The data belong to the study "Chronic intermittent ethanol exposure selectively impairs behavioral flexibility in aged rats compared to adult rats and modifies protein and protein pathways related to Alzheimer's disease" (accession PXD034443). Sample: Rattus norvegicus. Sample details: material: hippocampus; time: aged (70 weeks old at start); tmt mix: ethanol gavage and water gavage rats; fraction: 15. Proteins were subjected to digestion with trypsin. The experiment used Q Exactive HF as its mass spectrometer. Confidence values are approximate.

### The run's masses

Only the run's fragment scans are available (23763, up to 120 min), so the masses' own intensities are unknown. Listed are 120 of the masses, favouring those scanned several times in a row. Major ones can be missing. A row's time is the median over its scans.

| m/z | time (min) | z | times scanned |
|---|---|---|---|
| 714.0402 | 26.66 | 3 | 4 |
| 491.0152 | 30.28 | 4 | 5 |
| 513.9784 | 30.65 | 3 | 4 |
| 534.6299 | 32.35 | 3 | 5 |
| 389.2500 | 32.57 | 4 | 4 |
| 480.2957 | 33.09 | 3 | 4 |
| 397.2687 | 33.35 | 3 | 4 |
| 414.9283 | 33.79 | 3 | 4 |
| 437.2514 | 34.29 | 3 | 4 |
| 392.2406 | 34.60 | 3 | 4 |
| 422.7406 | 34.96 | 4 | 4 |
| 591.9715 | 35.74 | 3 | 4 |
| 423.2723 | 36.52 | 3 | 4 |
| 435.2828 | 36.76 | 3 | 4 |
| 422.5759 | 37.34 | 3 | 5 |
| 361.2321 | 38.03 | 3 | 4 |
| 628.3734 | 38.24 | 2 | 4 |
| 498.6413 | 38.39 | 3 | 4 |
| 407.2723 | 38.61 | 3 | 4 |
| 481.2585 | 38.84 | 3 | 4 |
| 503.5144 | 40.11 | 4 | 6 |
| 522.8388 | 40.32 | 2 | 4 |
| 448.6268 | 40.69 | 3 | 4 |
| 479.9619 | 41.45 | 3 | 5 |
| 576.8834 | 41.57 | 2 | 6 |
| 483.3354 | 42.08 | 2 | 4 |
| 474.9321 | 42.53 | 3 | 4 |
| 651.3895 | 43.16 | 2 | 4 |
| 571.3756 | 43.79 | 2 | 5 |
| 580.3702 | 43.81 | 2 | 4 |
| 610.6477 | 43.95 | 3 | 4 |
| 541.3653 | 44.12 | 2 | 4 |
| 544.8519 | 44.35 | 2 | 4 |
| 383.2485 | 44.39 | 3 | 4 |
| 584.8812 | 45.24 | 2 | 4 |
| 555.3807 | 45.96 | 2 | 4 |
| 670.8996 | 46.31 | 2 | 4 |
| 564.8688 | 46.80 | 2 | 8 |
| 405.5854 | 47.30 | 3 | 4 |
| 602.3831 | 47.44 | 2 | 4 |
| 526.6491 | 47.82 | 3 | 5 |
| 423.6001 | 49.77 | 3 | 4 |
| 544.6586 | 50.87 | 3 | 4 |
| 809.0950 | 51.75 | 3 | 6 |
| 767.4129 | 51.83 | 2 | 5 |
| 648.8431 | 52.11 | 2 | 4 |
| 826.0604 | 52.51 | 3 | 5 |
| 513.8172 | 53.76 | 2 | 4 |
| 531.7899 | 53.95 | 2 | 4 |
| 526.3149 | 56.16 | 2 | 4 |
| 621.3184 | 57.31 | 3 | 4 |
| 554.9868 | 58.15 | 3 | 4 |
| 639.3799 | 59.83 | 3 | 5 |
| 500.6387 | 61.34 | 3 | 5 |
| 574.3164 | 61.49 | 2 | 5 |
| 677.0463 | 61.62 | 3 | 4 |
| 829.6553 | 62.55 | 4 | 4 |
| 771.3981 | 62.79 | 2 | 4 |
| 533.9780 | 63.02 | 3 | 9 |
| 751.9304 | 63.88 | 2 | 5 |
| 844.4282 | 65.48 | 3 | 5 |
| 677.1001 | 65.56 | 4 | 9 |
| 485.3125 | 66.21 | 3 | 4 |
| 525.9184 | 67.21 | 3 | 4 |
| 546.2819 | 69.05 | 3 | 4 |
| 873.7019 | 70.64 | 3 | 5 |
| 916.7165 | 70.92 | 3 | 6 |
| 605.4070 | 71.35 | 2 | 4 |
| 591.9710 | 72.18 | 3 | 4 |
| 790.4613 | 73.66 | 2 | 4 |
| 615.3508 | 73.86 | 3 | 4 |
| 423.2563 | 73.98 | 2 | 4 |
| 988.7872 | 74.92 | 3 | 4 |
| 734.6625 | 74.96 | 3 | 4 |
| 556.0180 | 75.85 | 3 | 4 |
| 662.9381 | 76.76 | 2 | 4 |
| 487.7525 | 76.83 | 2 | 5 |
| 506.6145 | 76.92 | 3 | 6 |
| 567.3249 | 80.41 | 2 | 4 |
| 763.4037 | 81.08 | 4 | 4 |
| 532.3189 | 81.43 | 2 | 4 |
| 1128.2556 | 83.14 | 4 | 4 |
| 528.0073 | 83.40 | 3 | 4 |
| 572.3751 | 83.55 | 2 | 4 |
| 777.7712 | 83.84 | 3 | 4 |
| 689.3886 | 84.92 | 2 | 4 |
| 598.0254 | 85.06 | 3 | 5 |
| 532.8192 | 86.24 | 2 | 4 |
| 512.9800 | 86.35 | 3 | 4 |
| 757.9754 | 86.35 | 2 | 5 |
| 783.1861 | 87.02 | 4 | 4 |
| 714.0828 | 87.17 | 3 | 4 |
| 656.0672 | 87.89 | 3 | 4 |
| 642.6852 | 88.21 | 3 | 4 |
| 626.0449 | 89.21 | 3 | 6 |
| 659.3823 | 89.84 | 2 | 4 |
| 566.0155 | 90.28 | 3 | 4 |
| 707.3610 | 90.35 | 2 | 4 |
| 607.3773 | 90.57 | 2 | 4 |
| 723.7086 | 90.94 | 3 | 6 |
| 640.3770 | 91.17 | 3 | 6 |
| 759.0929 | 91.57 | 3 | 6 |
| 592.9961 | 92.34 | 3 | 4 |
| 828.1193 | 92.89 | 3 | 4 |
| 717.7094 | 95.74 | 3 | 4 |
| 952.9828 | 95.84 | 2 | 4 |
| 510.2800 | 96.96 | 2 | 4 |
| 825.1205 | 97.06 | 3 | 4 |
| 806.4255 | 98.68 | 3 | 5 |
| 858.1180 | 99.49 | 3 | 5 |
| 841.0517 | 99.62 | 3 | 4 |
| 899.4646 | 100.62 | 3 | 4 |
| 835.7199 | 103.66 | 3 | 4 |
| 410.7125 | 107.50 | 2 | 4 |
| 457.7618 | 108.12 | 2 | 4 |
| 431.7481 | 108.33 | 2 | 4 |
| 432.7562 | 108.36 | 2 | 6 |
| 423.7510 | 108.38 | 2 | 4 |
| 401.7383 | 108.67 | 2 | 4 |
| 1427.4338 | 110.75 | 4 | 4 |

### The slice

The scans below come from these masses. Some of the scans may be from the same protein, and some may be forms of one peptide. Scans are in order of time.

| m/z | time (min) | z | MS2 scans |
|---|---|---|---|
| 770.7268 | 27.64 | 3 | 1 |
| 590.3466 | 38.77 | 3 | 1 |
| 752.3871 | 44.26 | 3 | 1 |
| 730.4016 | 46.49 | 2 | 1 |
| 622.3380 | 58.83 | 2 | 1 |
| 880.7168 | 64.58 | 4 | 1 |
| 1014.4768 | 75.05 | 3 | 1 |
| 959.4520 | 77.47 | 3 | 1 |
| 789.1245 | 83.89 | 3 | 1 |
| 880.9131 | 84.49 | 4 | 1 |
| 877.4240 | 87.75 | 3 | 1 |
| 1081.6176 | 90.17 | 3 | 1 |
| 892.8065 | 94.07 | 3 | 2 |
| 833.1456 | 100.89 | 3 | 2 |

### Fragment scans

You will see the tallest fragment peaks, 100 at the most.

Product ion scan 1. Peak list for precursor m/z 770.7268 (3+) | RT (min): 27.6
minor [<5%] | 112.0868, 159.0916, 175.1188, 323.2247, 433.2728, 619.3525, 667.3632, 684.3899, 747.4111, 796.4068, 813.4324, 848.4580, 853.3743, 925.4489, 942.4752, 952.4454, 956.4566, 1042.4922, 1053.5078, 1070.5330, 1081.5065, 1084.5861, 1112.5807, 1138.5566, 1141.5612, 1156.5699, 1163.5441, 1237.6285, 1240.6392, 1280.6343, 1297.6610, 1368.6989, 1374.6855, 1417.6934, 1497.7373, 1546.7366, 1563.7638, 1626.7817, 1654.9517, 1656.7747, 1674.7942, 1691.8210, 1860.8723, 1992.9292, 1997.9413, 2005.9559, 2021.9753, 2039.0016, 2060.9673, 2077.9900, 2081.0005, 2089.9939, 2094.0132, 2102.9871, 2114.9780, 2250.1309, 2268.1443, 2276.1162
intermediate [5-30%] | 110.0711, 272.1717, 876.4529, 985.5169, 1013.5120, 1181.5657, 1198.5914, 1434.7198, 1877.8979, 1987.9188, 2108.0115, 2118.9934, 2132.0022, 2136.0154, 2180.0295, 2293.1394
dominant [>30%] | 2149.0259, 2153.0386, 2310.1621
Rank 1: (+304.21)-QWQEHVQQEEQQRPR
Estimated confidence: almost certain, 99%
Source protein: Intersectin-1 (Itsn1, Q9WVE9)
Labelled peaks: 175.12 = y1 | 272.17 = y2 | 684.39 = y5 | 813.43 = y6 | 942.48 = y7 | 1070.53 = y8 | 1198.59 = y9 | 1297.66 = y10 | 1434.72 = y11 | 1563.76 = y12 | 1691.82 = y13 | 1877.90 = y14 | 433.27 = b1 | 619.35 = b2 | 747.41 = b3 | 876.45 = b4 | 1013.51 = b5 | 1112.58 = b6 | 1240.64 = b7 | 1368.70 = b8 | 1497.74 = b9 | 1626.78 = b10 | 2039.00 = b13 | 667.36 = y5-NH3 | 796.41 = y6-NH3 | 925.45 = y7-NH3 | 1053.51 = y8-NH3 | 1181.57 = y9-NH3 | 1280.63 = y10-NH3 | 1417.69 = y11-NH3 | 1546.74 = y12-NH3 | 1674.79 = y13-NH3 | 1860.87 = y14-NH3 | 2021.98 = b13-NH3 | 848.46 = a4 | 985.52 = a5 | 1084.59 = a6 | 2310.16 = p | 110.07 = immonium H | 112.09 = immonium R-NH3 | 159.09 = immonium W

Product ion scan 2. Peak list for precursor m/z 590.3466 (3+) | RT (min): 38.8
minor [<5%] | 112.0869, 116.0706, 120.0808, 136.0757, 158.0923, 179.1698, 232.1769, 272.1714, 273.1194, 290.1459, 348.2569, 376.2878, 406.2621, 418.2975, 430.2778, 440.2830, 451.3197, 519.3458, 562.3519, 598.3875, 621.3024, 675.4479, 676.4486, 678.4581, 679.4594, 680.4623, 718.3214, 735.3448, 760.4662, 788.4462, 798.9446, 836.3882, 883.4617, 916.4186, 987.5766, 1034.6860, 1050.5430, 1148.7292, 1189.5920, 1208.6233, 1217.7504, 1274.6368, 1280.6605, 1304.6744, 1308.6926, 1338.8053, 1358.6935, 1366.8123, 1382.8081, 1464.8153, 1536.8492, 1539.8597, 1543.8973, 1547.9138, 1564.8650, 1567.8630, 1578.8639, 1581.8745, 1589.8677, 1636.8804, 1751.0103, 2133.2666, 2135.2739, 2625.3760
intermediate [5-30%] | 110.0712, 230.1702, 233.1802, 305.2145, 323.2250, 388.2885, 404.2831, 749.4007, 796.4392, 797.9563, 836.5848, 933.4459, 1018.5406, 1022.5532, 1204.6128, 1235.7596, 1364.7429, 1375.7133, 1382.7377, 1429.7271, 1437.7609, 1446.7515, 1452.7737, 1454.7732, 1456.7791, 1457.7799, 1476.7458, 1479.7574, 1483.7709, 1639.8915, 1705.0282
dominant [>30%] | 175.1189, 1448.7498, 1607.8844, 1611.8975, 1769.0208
Rank 1: (+304.21)-VK(+304.21)PTNSMIDR
Estimated confidence: almost certain, 99%
Source protein: Neural cell adhesion molecule L1 (L1cam, A0A8I6AMQ8)
Labelled peaks: 175.12 = y1 | 290.15 = y2 | 621.30 = y5 | 735.34 = y6 | 836.39 = y7 | 933.45 = y8 | 404.28 = b1 | 836.58 = b2 | 1034.69 = b4 | 1148.73 = b5 | 1235.76 = b6 | 1366.81 = b7 | 797.96 = b9++ | 158.09 = y1-NH3 | 273.12 = y2-NH3 | 718.32 = y6-NH3 | 916.42 = y8-NH3 | 1217.75 = b6-H2O | 376.29 = a1 | 1338.81 = a7 | 1769.02 = p | 112.09 = immonium R-NH3 | 305.21 = tag ion

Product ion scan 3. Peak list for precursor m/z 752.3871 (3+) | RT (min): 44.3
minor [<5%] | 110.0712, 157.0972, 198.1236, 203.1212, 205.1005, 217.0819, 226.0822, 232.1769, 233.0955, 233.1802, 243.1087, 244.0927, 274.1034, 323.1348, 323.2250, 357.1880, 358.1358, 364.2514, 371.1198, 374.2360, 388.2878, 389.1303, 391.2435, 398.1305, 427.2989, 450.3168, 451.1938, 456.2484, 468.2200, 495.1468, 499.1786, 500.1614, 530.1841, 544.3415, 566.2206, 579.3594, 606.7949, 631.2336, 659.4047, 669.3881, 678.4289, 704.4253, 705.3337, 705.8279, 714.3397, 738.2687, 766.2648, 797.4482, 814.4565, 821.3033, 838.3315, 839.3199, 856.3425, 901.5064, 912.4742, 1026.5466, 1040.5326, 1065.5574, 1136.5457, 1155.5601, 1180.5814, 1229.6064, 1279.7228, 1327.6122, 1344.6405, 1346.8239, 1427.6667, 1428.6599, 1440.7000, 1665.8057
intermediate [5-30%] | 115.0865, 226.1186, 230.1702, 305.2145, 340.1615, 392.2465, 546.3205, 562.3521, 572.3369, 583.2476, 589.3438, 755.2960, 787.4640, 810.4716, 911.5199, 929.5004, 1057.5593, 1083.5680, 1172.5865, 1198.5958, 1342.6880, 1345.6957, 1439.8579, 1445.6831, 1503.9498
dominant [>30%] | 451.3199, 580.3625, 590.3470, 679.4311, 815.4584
Rank 1: (+304.21)-SPTPQNQDGDTMVEK(+304.21)
Estimated confidence: almost certain, 99%
Source protein: GRAM domain containing 1B (Gramd1b, A0ABK0LIC7)
Labelled peaks: 451.32 = y1 | 580.36 = y2 | 679.43 = y3 | 810.47 = y4 | 911.52 = y5 | 1026.55 = y6 | 1083.57 = y7 | 1198.60 = y8 | 1440.70 = y10 | 1665.81 = y12 | 392.25 = b1 | 590.35 = b3 | 815.46 = b5 | 929.50 = b6 | 1057.56 = b7 | 1172.59 = b8 | 1229.61 = b9 | 1344.64 = b10 | 1445.68 = b11 | 1065.56 = y7-H2O | 1180.58 = y8-H2O | 572.34 = b3-H2O | 669.39 = b4-H2O | 797.45 = b5-H2O | 912.47 = b6-NH3 | 1040.53 = b7-NH3 | 1155.56 = b8-NH3 | 1327.61 = b10-NH3 | 1427.67 = b11-H2O | 1428.66 = b11-NH3 | 364.25 = a1 | 562.35 = a3 | 787.46 = a5 | 901.51 = a6 | 198.12 = internal-PQ-CO | 205.10 = internal-TM-CO | 217.08 = internal-DT | 226.12 = internal-PQ | 233.10 = internal-TM | 243.11 = internal-QN | 244.09 = internal-QD | 274.10 = internal-GDT | 340.16 = internal-PQN | 358.14 = internal-NQD | 389.13 = internal-DGDT | 468.22 = internal-PQNQ | 583.25 = internal-PQNQD | 305.21 = tag ion

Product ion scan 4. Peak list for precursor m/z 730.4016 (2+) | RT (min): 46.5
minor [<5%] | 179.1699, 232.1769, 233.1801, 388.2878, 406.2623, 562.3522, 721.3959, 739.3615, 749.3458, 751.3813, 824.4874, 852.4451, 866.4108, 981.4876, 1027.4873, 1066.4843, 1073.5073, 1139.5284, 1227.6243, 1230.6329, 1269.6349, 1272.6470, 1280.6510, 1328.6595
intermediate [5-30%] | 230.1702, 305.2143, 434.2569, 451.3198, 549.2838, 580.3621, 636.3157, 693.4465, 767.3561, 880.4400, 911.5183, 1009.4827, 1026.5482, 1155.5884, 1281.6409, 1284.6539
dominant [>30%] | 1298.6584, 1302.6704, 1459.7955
Rank 1: (+304.21)-EDSMIEK(+304.21)
Estimated confidence: almost certain, 99%
Source protein: Mitochondrial proton/calcium exchanger protein (Letm1, Q5XIN6)
Labelled peaks: 451.32 = y1 | 580.36 = y2 | 693.45 = y3 | 824.49 = y4 | 911.52 = y5 | 1026.55 = y6 | 434.26 = b1 | 549.28 = b2 | 636.32 = b3 | 767.36 = b4 | 880.44 = b5 | 1009.48 = b6 | 562.35 = y2-H2O | 749.35 = b4-H2O | 406.26 = a1 | 739.36 = a4 | 852.45 = a5 | 981.49 = a6 | 721.40 = p-H2O++ | 1459.80 = p | 305.21 = tag ion

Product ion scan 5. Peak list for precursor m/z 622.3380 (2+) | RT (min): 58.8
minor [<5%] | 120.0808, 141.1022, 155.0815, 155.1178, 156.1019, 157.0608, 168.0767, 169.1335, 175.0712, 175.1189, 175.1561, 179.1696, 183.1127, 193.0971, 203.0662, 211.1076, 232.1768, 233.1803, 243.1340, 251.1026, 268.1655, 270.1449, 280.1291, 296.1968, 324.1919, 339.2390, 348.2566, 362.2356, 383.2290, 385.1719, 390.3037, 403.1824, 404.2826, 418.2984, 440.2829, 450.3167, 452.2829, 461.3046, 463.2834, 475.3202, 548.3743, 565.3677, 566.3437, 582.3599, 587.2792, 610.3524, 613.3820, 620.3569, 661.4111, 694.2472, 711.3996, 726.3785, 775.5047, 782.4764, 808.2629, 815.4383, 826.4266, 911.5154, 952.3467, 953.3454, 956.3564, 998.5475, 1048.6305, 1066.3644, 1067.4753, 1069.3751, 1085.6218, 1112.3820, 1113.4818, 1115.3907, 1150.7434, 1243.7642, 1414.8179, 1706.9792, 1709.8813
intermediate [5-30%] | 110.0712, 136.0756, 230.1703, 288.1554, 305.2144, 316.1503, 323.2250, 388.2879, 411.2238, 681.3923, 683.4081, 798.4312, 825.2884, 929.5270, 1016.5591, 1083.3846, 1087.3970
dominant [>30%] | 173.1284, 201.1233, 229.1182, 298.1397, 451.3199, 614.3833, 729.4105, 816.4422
Rank 1: no confident match

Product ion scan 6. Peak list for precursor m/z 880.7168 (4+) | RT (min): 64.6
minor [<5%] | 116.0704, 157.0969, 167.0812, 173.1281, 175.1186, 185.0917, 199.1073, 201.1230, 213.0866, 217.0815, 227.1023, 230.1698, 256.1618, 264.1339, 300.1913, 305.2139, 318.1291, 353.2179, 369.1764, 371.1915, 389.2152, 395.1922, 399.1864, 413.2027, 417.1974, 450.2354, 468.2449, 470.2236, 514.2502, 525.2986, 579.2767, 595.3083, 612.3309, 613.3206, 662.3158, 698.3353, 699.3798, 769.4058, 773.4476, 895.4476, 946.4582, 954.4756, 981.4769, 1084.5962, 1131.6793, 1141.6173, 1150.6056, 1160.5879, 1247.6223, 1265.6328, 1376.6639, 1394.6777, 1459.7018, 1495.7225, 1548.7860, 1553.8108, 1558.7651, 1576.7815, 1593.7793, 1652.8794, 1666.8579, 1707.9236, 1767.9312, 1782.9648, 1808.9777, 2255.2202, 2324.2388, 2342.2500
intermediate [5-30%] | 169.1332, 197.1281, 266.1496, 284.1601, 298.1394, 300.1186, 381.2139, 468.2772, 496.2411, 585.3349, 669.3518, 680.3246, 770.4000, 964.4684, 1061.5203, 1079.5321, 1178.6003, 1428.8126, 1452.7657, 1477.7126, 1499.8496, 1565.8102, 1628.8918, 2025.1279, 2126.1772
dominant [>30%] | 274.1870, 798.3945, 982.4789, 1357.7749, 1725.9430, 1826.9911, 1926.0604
Rank 1: (+304.21)-YGSGEPSPVSETVVTPEAAPEK(+304.21)NPVDVR
Estimated confidence: almost certain, 99%
Source protein: Neural cell adhesion molecule L1 (L1cam, A0A8I6AMQ8)
Labelled peaks: 175.12 = y1 | 274.19 = y2 | 389.22 = y3 | 585.33 = y5 | 699.38 = y6 | 1131.68 = y7 | 1357.77 = y9 | 1428.81 = y10 | 1499.85 = y11 | 1628.89 = y12 | 1725.94 = y13 | 1826.99 = y14 | 1926.06 = y15 | 2025.13 = y16 | 2126.18 = y17 | 2255.22 = y18 | 2342.25 = y19 | 468.28 = b1 | 525.30 = b2 | 612.33 = b3 | 669.35 = b4 | 798.39 = b5 | 895.45 = b6 | 982.48 = b7 | 1079.53 = b8 | 1178.60 = b9 | 1265.63 = b10 | 1394.68 = b11 | 1495.72 = b12 | 1707.92 = y13-H2O | 1808.98 = y14-H2O | 2324.24 = y19-H2O | 964.47 = b7-H2O | 1061.52 = b8-H2O | 1160.59 = b9-H2O | 1247.62 = b10-H2O | 1376.66 = b11-H2O | 1477.71 = b12-H2O | 1576.78 = b13-H2O | 770.40 = a5 | 1150.61 = a9 | 157.10 = internal-PS-CO | 167.08 = internal-PS-H2O | 169.13 = internal-PV-CO | 173.13 = internal-TV-CO | 185.09 = internal-PS | 197.13 = internal-PV | 199.11 = internal-TP | 201.12 = internal-TV | 217.08 = internal-SE | 227.10 = internal-EP | 266.15 = internal-SPV-H2O | 284.16 = internal-SPV | 298.14 = internal-PEA | 300.12 = internal-SET-H2O | 300.19 = internal-TVV | 318.13 = internal-SET | 369.18 = internal-PEAA | 371.19 = internal-SPVS | 381.21 = internal-PSPV | 399.19 = internal-TPEA | 413.20 = internal-PVSE | 417.20 = internal-VSET | 468.24 = internal-PSPVS | 514.25 = internal-PVSET | 613.32 = internal-PVSETV | 773.45 = internal-PEK(+304.21)N | 305.21 = tag ion

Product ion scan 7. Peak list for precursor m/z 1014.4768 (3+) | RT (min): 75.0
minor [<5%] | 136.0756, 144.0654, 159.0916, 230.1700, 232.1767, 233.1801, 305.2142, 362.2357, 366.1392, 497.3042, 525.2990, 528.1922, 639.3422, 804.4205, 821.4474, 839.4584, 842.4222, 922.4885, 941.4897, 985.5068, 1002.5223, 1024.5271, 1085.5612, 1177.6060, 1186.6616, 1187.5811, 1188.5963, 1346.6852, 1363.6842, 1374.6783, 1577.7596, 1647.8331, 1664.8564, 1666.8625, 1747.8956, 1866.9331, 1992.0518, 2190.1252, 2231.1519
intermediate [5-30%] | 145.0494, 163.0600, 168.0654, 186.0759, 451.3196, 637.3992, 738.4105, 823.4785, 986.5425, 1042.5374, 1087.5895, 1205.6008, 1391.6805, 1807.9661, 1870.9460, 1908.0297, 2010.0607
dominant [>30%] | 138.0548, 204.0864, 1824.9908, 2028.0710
Rank 1: (+304.21)-GYN(+1216.42)VTYWWK(+304.21)
Estimated confidence: highly likely, 90%
Source protein: Neural cell adhesion molecule L1 (L1cam, A0A8I6AMQ8)
Labelled peaks: 451.32 = y1 | 637.40 = y2 | 823.48 = y3 | 986.54 = y4 | 1087.59 = y5 | 1186.66 = y6 | 362.24 = b1 | 525.30 = b2 | 639.34 = b3 | 738.41 = b4 | 839.46 = b5 | 1002.52 = b6 | 1188.60 = b7 | 1374.68 = b8 | 821.45 = b5-H2O | 497.30 = a2 | 1346.69 = a8 | 138.05 = oxonium HexNAc fragment | 144.07 = oxonium HexNAc fragment | 168.07 = oxonium HexNAc-2H2O | 186.08 = oxonium HexNAc-H2O | 204.09 = oxonium HexNAc | 366.14 = oxonium HexHexNAc | 528.19 = oxonium Hex2HexNAc | 1824.99 = Y0 | 2028.07 = Y1 | 2231.15 = Y2 | 136.08 = immonium Y | 159.09 = immonium W | 305.21 = tag ion

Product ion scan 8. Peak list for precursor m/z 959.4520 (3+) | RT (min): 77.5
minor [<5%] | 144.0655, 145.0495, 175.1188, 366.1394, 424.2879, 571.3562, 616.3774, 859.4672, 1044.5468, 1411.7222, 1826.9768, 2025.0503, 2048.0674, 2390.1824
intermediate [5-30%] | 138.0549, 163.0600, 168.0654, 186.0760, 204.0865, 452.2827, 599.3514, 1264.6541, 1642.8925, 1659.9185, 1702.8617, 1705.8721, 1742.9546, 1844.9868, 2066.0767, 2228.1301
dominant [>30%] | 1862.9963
Rank 1: (+304.21)-FFPYAN(+1216.42)GTLGIR
Estimated confidence: highly likely, 90%
Source protein: Neural cell adhesion molecule L1 (L1cam, A0A8I6AMQ8)
Labelled peaks: 175.12 = y1 | 616.38 = y6 | 452.28 = b1 | 599.35 = b2 | 859.47 = b4 | 1044.55 = b6 | 424.29 = a1 | 571.36 = a2 | 138.05 = oxonium HexNAc fragment | 144.07 = oxonium HexNAc fragment | 168.07 = oxonium HexNAc-2H2O | 186.08 = oxonium HexNAc-H2O | 204.09 = oxonium HexNAc | 366.14 = oxonium HexHexNAc | 1659.92 = Y0 | 1863.00 = Y1 | 2066.08 = Y2 | 2228.13 = Y3 | 2390.18 = Y4

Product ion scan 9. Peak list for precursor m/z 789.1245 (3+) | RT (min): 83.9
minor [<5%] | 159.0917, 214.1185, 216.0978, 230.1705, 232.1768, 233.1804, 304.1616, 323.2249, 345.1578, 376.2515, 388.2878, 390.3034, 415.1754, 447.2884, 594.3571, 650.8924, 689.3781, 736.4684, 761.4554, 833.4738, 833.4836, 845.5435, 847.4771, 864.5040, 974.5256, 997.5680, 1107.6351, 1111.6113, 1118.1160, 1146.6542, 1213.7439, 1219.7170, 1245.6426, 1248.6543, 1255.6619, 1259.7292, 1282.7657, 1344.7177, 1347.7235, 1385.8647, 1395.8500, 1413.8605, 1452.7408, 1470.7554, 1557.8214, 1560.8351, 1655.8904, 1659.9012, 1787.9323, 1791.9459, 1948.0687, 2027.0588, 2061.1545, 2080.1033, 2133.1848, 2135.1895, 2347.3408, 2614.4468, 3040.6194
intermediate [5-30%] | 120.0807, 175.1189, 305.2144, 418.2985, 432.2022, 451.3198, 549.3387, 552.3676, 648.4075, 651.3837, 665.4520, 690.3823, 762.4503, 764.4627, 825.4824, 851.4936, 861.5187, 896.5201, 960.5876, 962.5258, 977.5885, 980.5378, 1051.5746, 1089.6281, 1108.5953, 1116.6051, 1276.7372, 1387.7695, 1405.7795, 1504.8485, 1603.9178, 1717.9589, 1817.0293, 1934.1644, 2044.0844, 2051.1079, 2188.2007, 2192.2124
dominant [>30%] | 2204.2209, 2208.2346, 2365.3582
Rank 1: (+304.21)-LMVNVVEGIELK(+304.21)PC(+57.02)R
Estimated confidence: almost certain, 99%
Source protein: Intersectin-1 (Itsn1, Q9WVE9)
Labelled peaks: 175.12 = y1 | 432.20 = y3 | 864.50 = y4 | 977.59 = y5 | 1219.72 = y7 | 1276.74 = y8 | 1405.78 = y9 | 1504.85 = y10 | 1603.92 = y11 | 1717.96 = y12 | 1817.03 = y13 | 1948.07 = y14 | 418.30 = b1 | 549.34 = b2 | 648.41 = b3 | 762.45 = b4 | 861.52 = b5 | 960.59 = b6 | 1089.63 = b7 | 1146.65 = b8 | 1259.73 = b9 | 1934.16 = b12 | 415.18 = y3-NH3 | 847.48 = y4-NH3 | 1387.77 = y9-H2O | 390.30 = a1 | 2365.36 = p | 345.16 = internal-MVN | 305.21 = tag ion

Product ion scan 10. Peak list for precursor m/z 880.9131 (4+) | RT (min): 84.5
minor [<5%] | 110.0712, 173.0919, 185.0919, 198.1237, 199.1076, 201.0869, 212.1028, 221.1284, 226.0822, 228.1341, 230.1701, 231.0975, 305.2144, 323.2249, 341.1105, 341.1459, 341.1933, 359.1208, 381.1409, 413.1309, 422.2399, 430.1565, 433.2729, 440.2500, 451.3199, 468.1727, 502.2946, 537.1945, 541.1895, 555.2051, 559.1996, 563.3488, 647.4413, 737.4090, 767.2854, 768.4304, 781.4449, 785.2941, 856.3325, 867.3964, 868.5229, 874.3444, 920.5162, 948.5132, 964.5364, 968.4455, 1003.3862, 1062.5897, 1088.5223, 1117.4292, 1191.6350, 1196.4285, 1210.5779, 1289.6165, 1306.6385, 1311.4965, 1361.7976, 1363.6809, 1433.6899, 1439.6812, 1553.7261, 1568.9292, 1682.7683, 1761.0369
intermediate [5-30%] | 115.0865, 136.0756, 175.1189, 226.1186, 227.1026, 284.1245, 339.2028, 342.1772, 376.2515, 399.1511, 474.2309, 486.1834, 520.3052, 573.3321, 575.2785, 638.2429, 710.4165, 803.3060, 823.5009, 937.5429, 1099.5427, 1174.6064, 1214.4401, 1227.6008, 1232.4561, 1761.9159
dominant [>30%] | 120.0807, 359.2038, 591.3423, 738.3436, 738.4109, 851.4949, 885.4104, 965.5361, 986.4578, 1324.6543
Rank 1: (+304.21)-AGSAFLNPEGDSSTEAENDPQLTFYTDPSR
Estimated confidence: almost certain, 99%
Source protein: RCG46046 (Astn1, A6ID38)
Labelled peaks: 175.12 = y1 | 359.20 = y3 | 474.23 = y4 | 575.28 = y5 | 738.34 = y6 | 885.41 = y7 | 986.46 = y8 | 1099.54 = y9 | 1227.60 = y10 | 1324.65 = y11 | 1439.68 = y12 | 1553.73 = y13 | 1682.77 = y14 | 376.25 = b1 | 433.27 = b2 | 520.31 = b3 | 591.34 = b4 | 738.41 = b5 | 851.49 = b6 | 965.54 = b7 | 1062.59 = b8 | 1191.64 = b9 | 1363.68 = b11 | 341.19 = y3-H2O | 342.18 = y3-NH3 | 867.40 = y7-H2O | 968.45 = y8-H2O | 1210.58 = y10-NH3 | 1306.64 = y11-H2O | 502.29 = b3-H2O | 573.33 = b4-H2O | 948.51 = b7-NH3 | 1174.61 = b9-NH3 | 1433.69 = b12-NH3 | 563.35 = a4 | 710.42 = a5 | 823.50 = a6 | 937.54 = a7 | 173.09 = internal-EA-CO | 185.09 = internal-PS | 198.12 = internal-PQ-CO | 199.11 = internal-PE-CO | 201.09 = internal-EA | 212.10 = internal-NP | 226.12 = internal-PQ | 227.10 = internal-PE | 228.13 = internal-LN | 231.10 = internal-TE | 284.12 = internal-PEG | 339.20 = internal-PQL | 341.11 = internal-END-H2O | 341.15 = internal-NPE | 359.12 = internal-END | 399.15 = internal-PEGD | 430.16 = internal-AEND | 440.25 = internal-PQLT | 486.18 = internal-PEGDS | 120.08 = immonium F | 136.08 = immonium Y | 305.21 = tag ion

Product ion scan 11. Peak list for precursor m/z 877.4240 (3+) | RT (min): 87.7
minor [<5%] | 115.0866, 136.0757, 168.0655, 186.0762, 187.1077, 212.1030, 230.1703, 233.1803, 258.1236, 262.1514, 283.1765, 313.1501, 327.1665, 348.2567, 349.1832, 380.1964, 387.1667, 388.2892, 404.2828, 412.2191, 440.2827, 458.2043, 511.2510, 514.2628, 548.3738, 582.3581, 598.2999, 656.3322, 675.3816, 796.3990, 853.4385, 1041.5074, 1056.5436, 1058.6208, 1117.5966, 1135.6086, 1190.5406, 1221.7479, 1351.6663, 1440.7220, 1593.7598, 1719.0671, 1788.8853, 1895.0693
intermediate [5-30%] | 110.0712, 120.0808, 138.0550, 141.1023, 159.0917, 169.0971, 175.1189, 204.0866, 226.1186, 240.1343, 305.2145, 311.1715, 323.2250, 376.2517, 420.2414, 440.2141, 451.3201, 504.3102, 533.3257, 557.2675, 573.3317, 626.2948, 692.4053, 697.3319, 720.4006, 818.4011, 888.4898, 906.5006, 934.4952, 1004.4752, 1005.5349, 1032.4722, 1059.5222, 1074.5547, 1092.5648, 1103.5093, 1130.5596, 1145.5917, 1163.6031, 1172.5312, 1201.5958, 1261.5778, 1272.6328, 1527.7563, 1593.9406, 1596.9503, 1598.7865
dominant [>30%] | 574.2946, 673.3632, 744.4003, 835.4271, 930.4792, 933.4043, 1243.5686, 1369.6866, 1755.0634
Rank 1: (+304.21)-AQS(+79.97)FDVASAPAAAEWAVPQSSR
Estimated confidence: almost certain, 99%
Source protein: Intersectin-1 (Itsn1, Q9WVE9)
Labelled peaks: 175.12 = y1 | 262.15 = y2 | 349.18 = y3 | 574.29 = y5 | 673.36 = y6 | 744.40 = y7 | 930.48 = y8 | 1059.52 = y9 | 1130.56 = y10 | 1201.60 = y11 | 1272.63 = y12 | 1369.69 = y13 | 1440.72 = y14 | 1527.76 = y15 | 1598.79 = y16 | 376.25 = b1 | 504.31 = b2 | 933.40 = b5 | 1032.47 = b6 | 1103.51 = b7 | 1190.54 = b8 | 1261.58 = b9 | 557.27 = y5-NH3 | 656.33 = y6-NH3 | 1041.51 = y9-H2O | 1351.67 = y13-H2O | 573.33 = b3-H3PO4 | 720.40 = b4-H3PO4 | 835.43 = b5-H3PO4 | 934.50 = b6-H3PO4 | 1005.53 = b7-H3PO4 | 1092.56 = b8-H3PO4 | 1172.53 = b8-H2O | 1163.60 = b9-H3PO4 | 1243.57 = b9-H2O | 1788.89 = b15-H3PO4 | 348.26 = a1 | 1004.48 = a6 | 141.10 = internal-AP-CO | 169.10 = internal-AP | 226.12 = internal-PQ | 240.13 = internal-APA | 258.12 = internal-WA | 311.17 = internal-APAA | 313.15 = internal-PQS | 327.17 = internal-ASAP | 387.17 = internal-AEW | 412.22 = internal-VPQS | 440.21 = internal-PAAAE | 458.20 = internal-AAEW | 626.29 = internal-PAAAEW | 120.08 = immonium F | 159.09 = immonium W | 305.21 = tag ion

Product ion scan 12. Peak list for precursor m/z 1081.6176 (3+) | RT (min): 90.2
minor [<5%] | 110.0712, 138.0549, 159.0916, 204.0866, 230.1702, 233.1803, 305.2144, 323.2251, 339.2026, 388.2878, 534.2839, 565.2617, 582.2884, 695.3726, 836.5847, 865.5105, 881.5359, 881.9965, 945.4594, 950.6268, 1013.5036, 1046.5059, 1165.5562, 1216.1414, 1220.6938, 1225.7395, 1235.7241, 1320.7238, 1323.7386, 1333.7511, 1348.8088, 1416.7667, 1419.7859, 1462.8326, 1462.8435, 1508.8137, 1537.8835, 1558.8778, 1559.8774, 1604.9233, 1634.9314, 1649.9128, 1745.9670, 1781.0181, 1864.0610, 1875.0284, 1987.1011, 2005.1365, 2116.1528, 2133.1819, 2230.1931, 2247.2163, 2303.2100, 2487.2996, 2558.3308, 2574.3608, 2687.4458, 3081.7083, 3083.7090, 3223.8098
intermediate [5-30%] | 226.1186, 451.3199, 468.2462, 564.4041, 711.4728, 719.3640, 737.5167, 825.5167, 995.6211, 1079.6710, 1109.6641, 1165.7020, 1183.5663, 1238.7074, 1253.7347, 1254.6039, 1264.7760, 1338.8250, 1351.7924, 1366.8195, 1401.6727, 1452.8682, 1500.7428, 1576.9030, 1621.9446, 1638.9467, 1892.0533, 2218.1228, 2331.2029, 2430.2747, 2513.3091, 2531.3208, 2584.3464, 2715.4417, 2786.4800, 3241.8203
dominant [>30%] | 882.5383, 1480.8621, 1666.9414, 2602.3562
Rank 1: (+304.21)-K(+304.21)VNESSLNWPQLENIGNFIK(+304.21)
Estimated confidence: almost certain, 99%
Source protein: Calponin-3 (Cnn3, P37397)
Labelled peaks: 451.32 = y1 | 564.40 = y2 | 711.47 = y3 | 825.52 = y4 | 882.54 = y5 | 995.62 = y6 | 1109.66 = y7 | 1238.71 = y8 | 1351.79 = y9 | 1576.90 = y11 | 882.00 = y12++ | 737.52 = b1 | 836.58 = b2 | 950.63 = b3 | 1079.67 = b4 | 1253.73 = b6 | 1366.82 = b7 | 1480.86 = b8 | 1666.94 = b9 | 1892.05 = b11 | 2005.14 = b12 | 865.51 = y5-NH3 | 1220.69 = y8-H2O | 1462.83 = y10-NH3 | 1559.88 = y11-NH3 | 1235.72 = b6-H2O | 1348.81 = b7-H2O | 1462.84 = b8-H2O | 1649.91 = b9-NH3 | 1875.03 = b11-NH3 | 2116.15 = b13-H2O | 2230.19 = b14-H2O | 1225.74 = a6 | 1338.83 = a7 | 1452.87 = a8 | 1638.95 = a9 | 1864.06 = a11 | 226.12 = internal-PQ | 339.20 = internal-PQL | 468.25 = internal-PQLE | 582.29 = internal-PQLEN | 695.37 = internal-PQLENI | 159.09 = immonium W | 305.21 = tag ion

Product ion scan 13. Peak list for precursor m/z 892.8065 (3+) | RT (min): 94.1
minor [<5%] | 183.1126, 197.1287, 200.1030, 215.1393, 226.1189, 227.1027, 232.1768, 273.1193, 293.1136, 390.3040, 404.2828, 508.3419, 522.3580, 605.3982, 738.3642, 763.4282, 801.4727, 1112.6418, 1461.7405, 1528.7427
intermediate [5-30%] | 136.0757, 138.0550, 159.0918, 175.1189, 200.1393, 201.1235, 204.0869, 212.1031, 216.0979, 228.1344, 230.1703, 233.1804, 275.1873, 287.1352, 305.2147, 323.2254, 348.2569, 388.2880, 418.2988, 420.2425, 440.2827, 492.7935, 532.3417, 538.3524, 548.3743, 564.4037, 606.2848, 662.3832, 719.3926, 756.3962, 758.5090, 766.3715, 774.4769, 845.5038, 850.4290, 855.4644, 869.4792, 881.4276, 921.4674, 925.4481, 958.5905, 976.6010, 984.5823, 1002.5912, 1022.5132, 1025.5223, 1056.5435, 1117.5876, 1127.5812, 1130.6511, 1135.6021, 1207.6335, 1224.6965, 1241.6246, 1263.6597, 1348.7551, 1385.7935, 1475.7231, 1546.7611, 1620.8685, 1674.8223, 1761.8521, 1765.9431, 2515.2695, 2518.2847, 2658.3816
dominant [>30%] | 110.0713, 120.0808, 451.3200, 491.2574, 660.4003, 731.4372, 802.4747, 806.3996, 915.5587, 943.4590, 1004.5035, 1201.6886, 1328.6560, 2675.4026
Rank 1: (+304.21)-LNQAAISQAFSNALHSLDGATSR
Estimated confidence: almost certain, 99%
Source protein: RCG46046 (Astn1, A6ID38)
Labelled peaks: 175.12 = y1 | 491.26 = y5 | 606.28 = y6 | 806.40 = y8 | 943.46 = y9 | 1056.54 = y10 | 1127.58 = y11 | 1241.62 = y12 | 1328.66 = y13 | 1475.72 = y14 | 738.36 = y14++ | 1546.76 = y15 | 1674.82 = y16 | 1761.85 = y17 | 881.43 = y17++ | 418.30 = b1 | 532.34 = b2 | 660.40 = b3 | 731.44 = b4 | 802.47 = b5 | 915.56 = b6 | 1002.59 = b7 | 1130.65 = b8 | 1201.69 = b9 | 1348.76 = b10 | 1620.87 = b13 | 925.45 = y9-H2O | 1528.74 = y15-H2O | 984.58 = b7-H2O | 1112.64 = b8-H2O | 390.30 = a1 | 774.48 = a5 | 183.11 = internal-IS-H2O | 200.10 = internal-QA | 201.12 = internal-IS | 216.10 = internal-SQ | 273.12 = internal-SNA | 287.14 = internal-SQA | 110.07 = immonium H | 120.08 = immonium F | 305.21 = tag ion

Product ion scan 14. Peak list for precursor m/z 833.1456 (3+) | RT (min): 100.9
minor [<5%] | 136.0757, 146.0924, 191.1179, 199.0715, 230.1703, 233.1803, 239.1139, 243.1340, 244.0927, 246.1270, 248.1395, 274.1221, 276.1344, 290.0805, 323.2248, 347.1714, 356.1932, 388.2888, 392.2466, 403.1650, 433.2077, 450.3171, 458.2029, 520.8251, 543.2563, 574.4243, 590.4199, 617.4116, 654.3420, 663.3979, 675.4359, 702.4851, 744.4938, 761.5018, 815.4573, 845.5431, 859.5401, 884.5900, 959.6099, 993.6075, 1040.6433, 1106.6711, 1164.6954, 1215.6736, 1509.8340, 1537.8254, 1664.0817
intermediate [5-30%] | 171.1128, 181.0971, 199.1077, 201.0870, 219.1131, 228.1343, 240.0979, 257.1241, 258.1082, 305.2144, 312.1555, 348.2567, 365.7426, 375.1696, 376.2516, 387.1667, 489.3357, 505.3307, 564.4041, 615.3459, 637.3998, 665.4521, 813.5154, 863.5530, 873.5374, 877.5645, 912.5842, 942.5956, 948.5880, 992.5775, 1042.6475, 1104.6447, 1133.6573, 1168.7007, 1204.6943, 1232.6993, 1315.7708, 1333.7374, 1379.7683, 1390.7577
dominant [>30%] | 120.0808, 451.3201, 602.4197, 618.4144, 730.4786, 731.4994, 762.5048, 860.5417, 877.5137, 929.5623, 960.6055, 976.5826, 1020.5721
Rank 1: (+304.21)-SLILEC(+57.02)IAEGFPTPTIK(+304.21)
Estimated confidence: almost certain, 99%
Source protein: Neural cell adhesion molecule L1 (L1cam, A0A8I6AMQ8)
Labelled peaks: 451.32 = y1 | 564.40 = y2 | 665.45 = y3 | 762.50 = y4 | 863.55 = y5 | 960.61 = y6 | 1164.70 = y8 | 392.25 = b1 | 505.33 = b2 | 618.41 = b3 | 731.50 = b4 | 860.54 = b5 | 1020.57 = b6 | 1133.66 = b7 | 1204.69 = b8 | 1333.74 = b9 | 1390.76 = b10 | 1537.83 = b11 | 744.49 = y4-H2O | 845.54 = y5-H2O | 942.60 = y6-H2O | 590.42 = a3 | 992.58 = a6 | 1509.83 = a11 | 171.11 = internal-PT-CO | 181.10 = internal-PT-H2O | 199.11 = internal-PT | 201.09 = internal-AE | 240.10 = internal-AEG-H2O | 243.13 = internal-LE | 246.13 = internal-C(+57.02)I-CO | 258.11 = internal-AEG | 274.12 = internal-C(+57.02)I | 290.08 = internal-EC(+57.02) | 403.17 = internal-LEC(+57.02) | 120.08 = immonium F | 305.21 = tag ion

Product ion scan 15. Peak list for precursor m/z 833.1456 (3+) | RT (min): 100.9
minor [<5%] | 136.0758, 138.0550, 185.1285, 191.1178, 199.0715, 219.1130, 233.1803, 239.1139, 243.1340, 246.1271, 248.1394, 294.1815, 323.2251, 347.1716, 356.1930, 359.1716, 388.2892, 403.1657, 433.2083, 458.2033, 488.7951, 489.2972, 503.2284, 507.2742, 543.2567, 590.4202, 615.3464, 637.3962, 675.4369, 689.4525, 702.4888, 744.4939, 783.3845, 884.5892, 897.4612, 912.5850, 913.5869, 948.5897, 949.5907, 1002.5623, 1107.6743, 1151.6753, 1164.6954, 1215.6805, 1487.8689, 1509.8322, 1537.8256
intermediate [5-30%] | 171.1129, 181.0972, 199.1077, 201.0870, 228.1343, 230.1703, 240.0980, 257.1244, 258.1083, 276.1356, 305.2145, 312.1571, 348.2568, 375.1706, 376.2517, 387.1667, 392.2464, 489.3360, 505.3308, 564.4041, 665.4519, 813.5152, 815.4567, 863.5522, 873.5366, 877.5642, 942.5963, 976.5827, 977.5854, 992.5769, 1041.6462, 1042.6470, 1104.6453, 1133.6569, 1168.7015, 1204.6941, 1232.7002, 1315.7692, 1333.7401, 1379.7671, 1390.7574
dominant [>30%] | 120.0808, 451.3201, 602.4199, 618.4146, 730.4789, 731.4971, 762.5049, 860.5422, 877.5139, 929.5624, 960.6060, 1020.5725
The same precursor as scan 14 and at about the same time. Shared peaks include that scan's b11, y1, y2, y3, y4, y5, y6 and y8.
Rank 1: (+304.21)-SLILEC(+57.02)IAEGFPTPTIK(+304.21)
Estimated confidence: almost certain, 99%
Source protein: Neural cell adhesion molecule L1 (L1cam, A0A8I6AMQ8)
Labelled peaks: 451.32 = y1 | 564.40 = y2 | 665.45 = y3 | 762.50 = y4 | 863.55 = y5 | 960.61 = y6 | 1107.67 = y7 | 1164.70 = y8 | 392.25 = b1 | 505.33 = b2 | 618.41 = b3 | 731.50 = b4 | 860.54 = b5 | 1020.57 = b6 | 1133.66 = b7 | 1204.69 = b8 | 1333.74 = b9 | 1390.76 = b10 | 1537.83 = b11 | 744.49 = y4-H2O | 942.60 = y6-H2O | 1002.56 = b6-H2O | 590.42 = a3 | 992.58 = a6 | 1509.83 = a11 | 171.11 = internal-PT-CO | 181.10 = internal-PT-H2O | 185.13 = internal-IA | 199.11 = internal-PT | 201.09 = internal-AE | 240.10 = internal-AEG-H2O | 243.13 = internal-LE | 258.11 = internal-AEG | 403.17 = internal-LEC(+57.02) | 120.08 = immonium F | 305.21 = tag ion

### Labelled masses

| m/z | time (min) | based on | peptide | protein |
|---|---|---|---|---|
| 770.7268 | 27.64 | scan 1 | (+304.21)-QWQEHVQQEEQQRPR | Itsn1 |
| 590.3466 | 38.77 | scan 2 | (+304.21)-VK(+304.21)PTNSMIDR | L1cam |
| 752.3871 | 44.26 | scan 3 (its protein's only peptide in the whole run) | (+304.21)-SPTPQNQDGDTMVEK(+304.21) | Gramd1b (rests on one peptide) |
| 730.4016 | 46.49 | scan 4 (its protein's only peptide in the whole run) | (+304.21)-EDSMIEK(+304.21) | Letm1 (rests on one peptide) |
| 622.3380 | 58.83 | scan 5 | unlabelled | - |
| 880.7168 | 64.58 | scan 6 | (+304.21)-YGSGEPSPVSETVVTPEAAPEK(+304.21)NPVDVR | L1cam |
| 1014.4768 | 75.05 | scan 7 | (+304.21)-GYN(+1216.42)VTYWWK(+304.21) | L1cam |
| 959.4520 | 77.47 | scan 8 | (+304.21)-FFPYAN(+1216.42)GTLGIR | L1cam |
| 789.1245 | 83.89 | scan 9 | (+304.21)-LMVNVVEGIELK(+304.21)PC(+57.02)R | Itsn1 |
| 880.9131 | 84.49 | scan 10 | (+304.21)-AGSAFLNPEGDSSTEAENDPQLTFYTDPSR | Astn1 |
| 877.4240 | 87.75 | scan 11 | (+304.21)-AQS(+79.97)FDVASAPAAAEWAVPQSSR | Itsn1 |
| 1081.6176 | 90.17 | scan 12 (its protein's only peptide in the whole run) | (+304.21)-K(+304.21)VNESSLNWPQLENIGNFIK(+304.21) | Cnn3 (rests on one peptide) |
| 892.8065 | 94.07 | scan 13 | (+304.21)-LNQAAISQAFSNALHSLDGATSR | Astn1 |
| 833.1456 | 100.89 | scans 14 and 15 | (+304.21)-SLILEC(+57.02)IAEGFPTPTIK(+304.21) | L1cam |

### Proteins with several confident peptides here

- Scans 1, 9 and 11: 3 peptides of Intersectin-1 (Itsn1, Q9WVE9). These scans cover residues 201-222, 658-672 and 1590-1604 of its 1713 residues.
- Scans 2, 6, 7, 8, 14 and 15: 5 peptides of Neural cell adhesion molecule L1 (L1cam, A0A8I6AMQ8). These scans cover residues 223-232, 253-269, 468-479, 689-716 and 841-849 of its 1250 residues.
- Scans 10 and 13: 2 peptides of RCG46046 (Astn1, A6ID38). These scans cover residues 338-367 and 828-850 of its 1302 residues.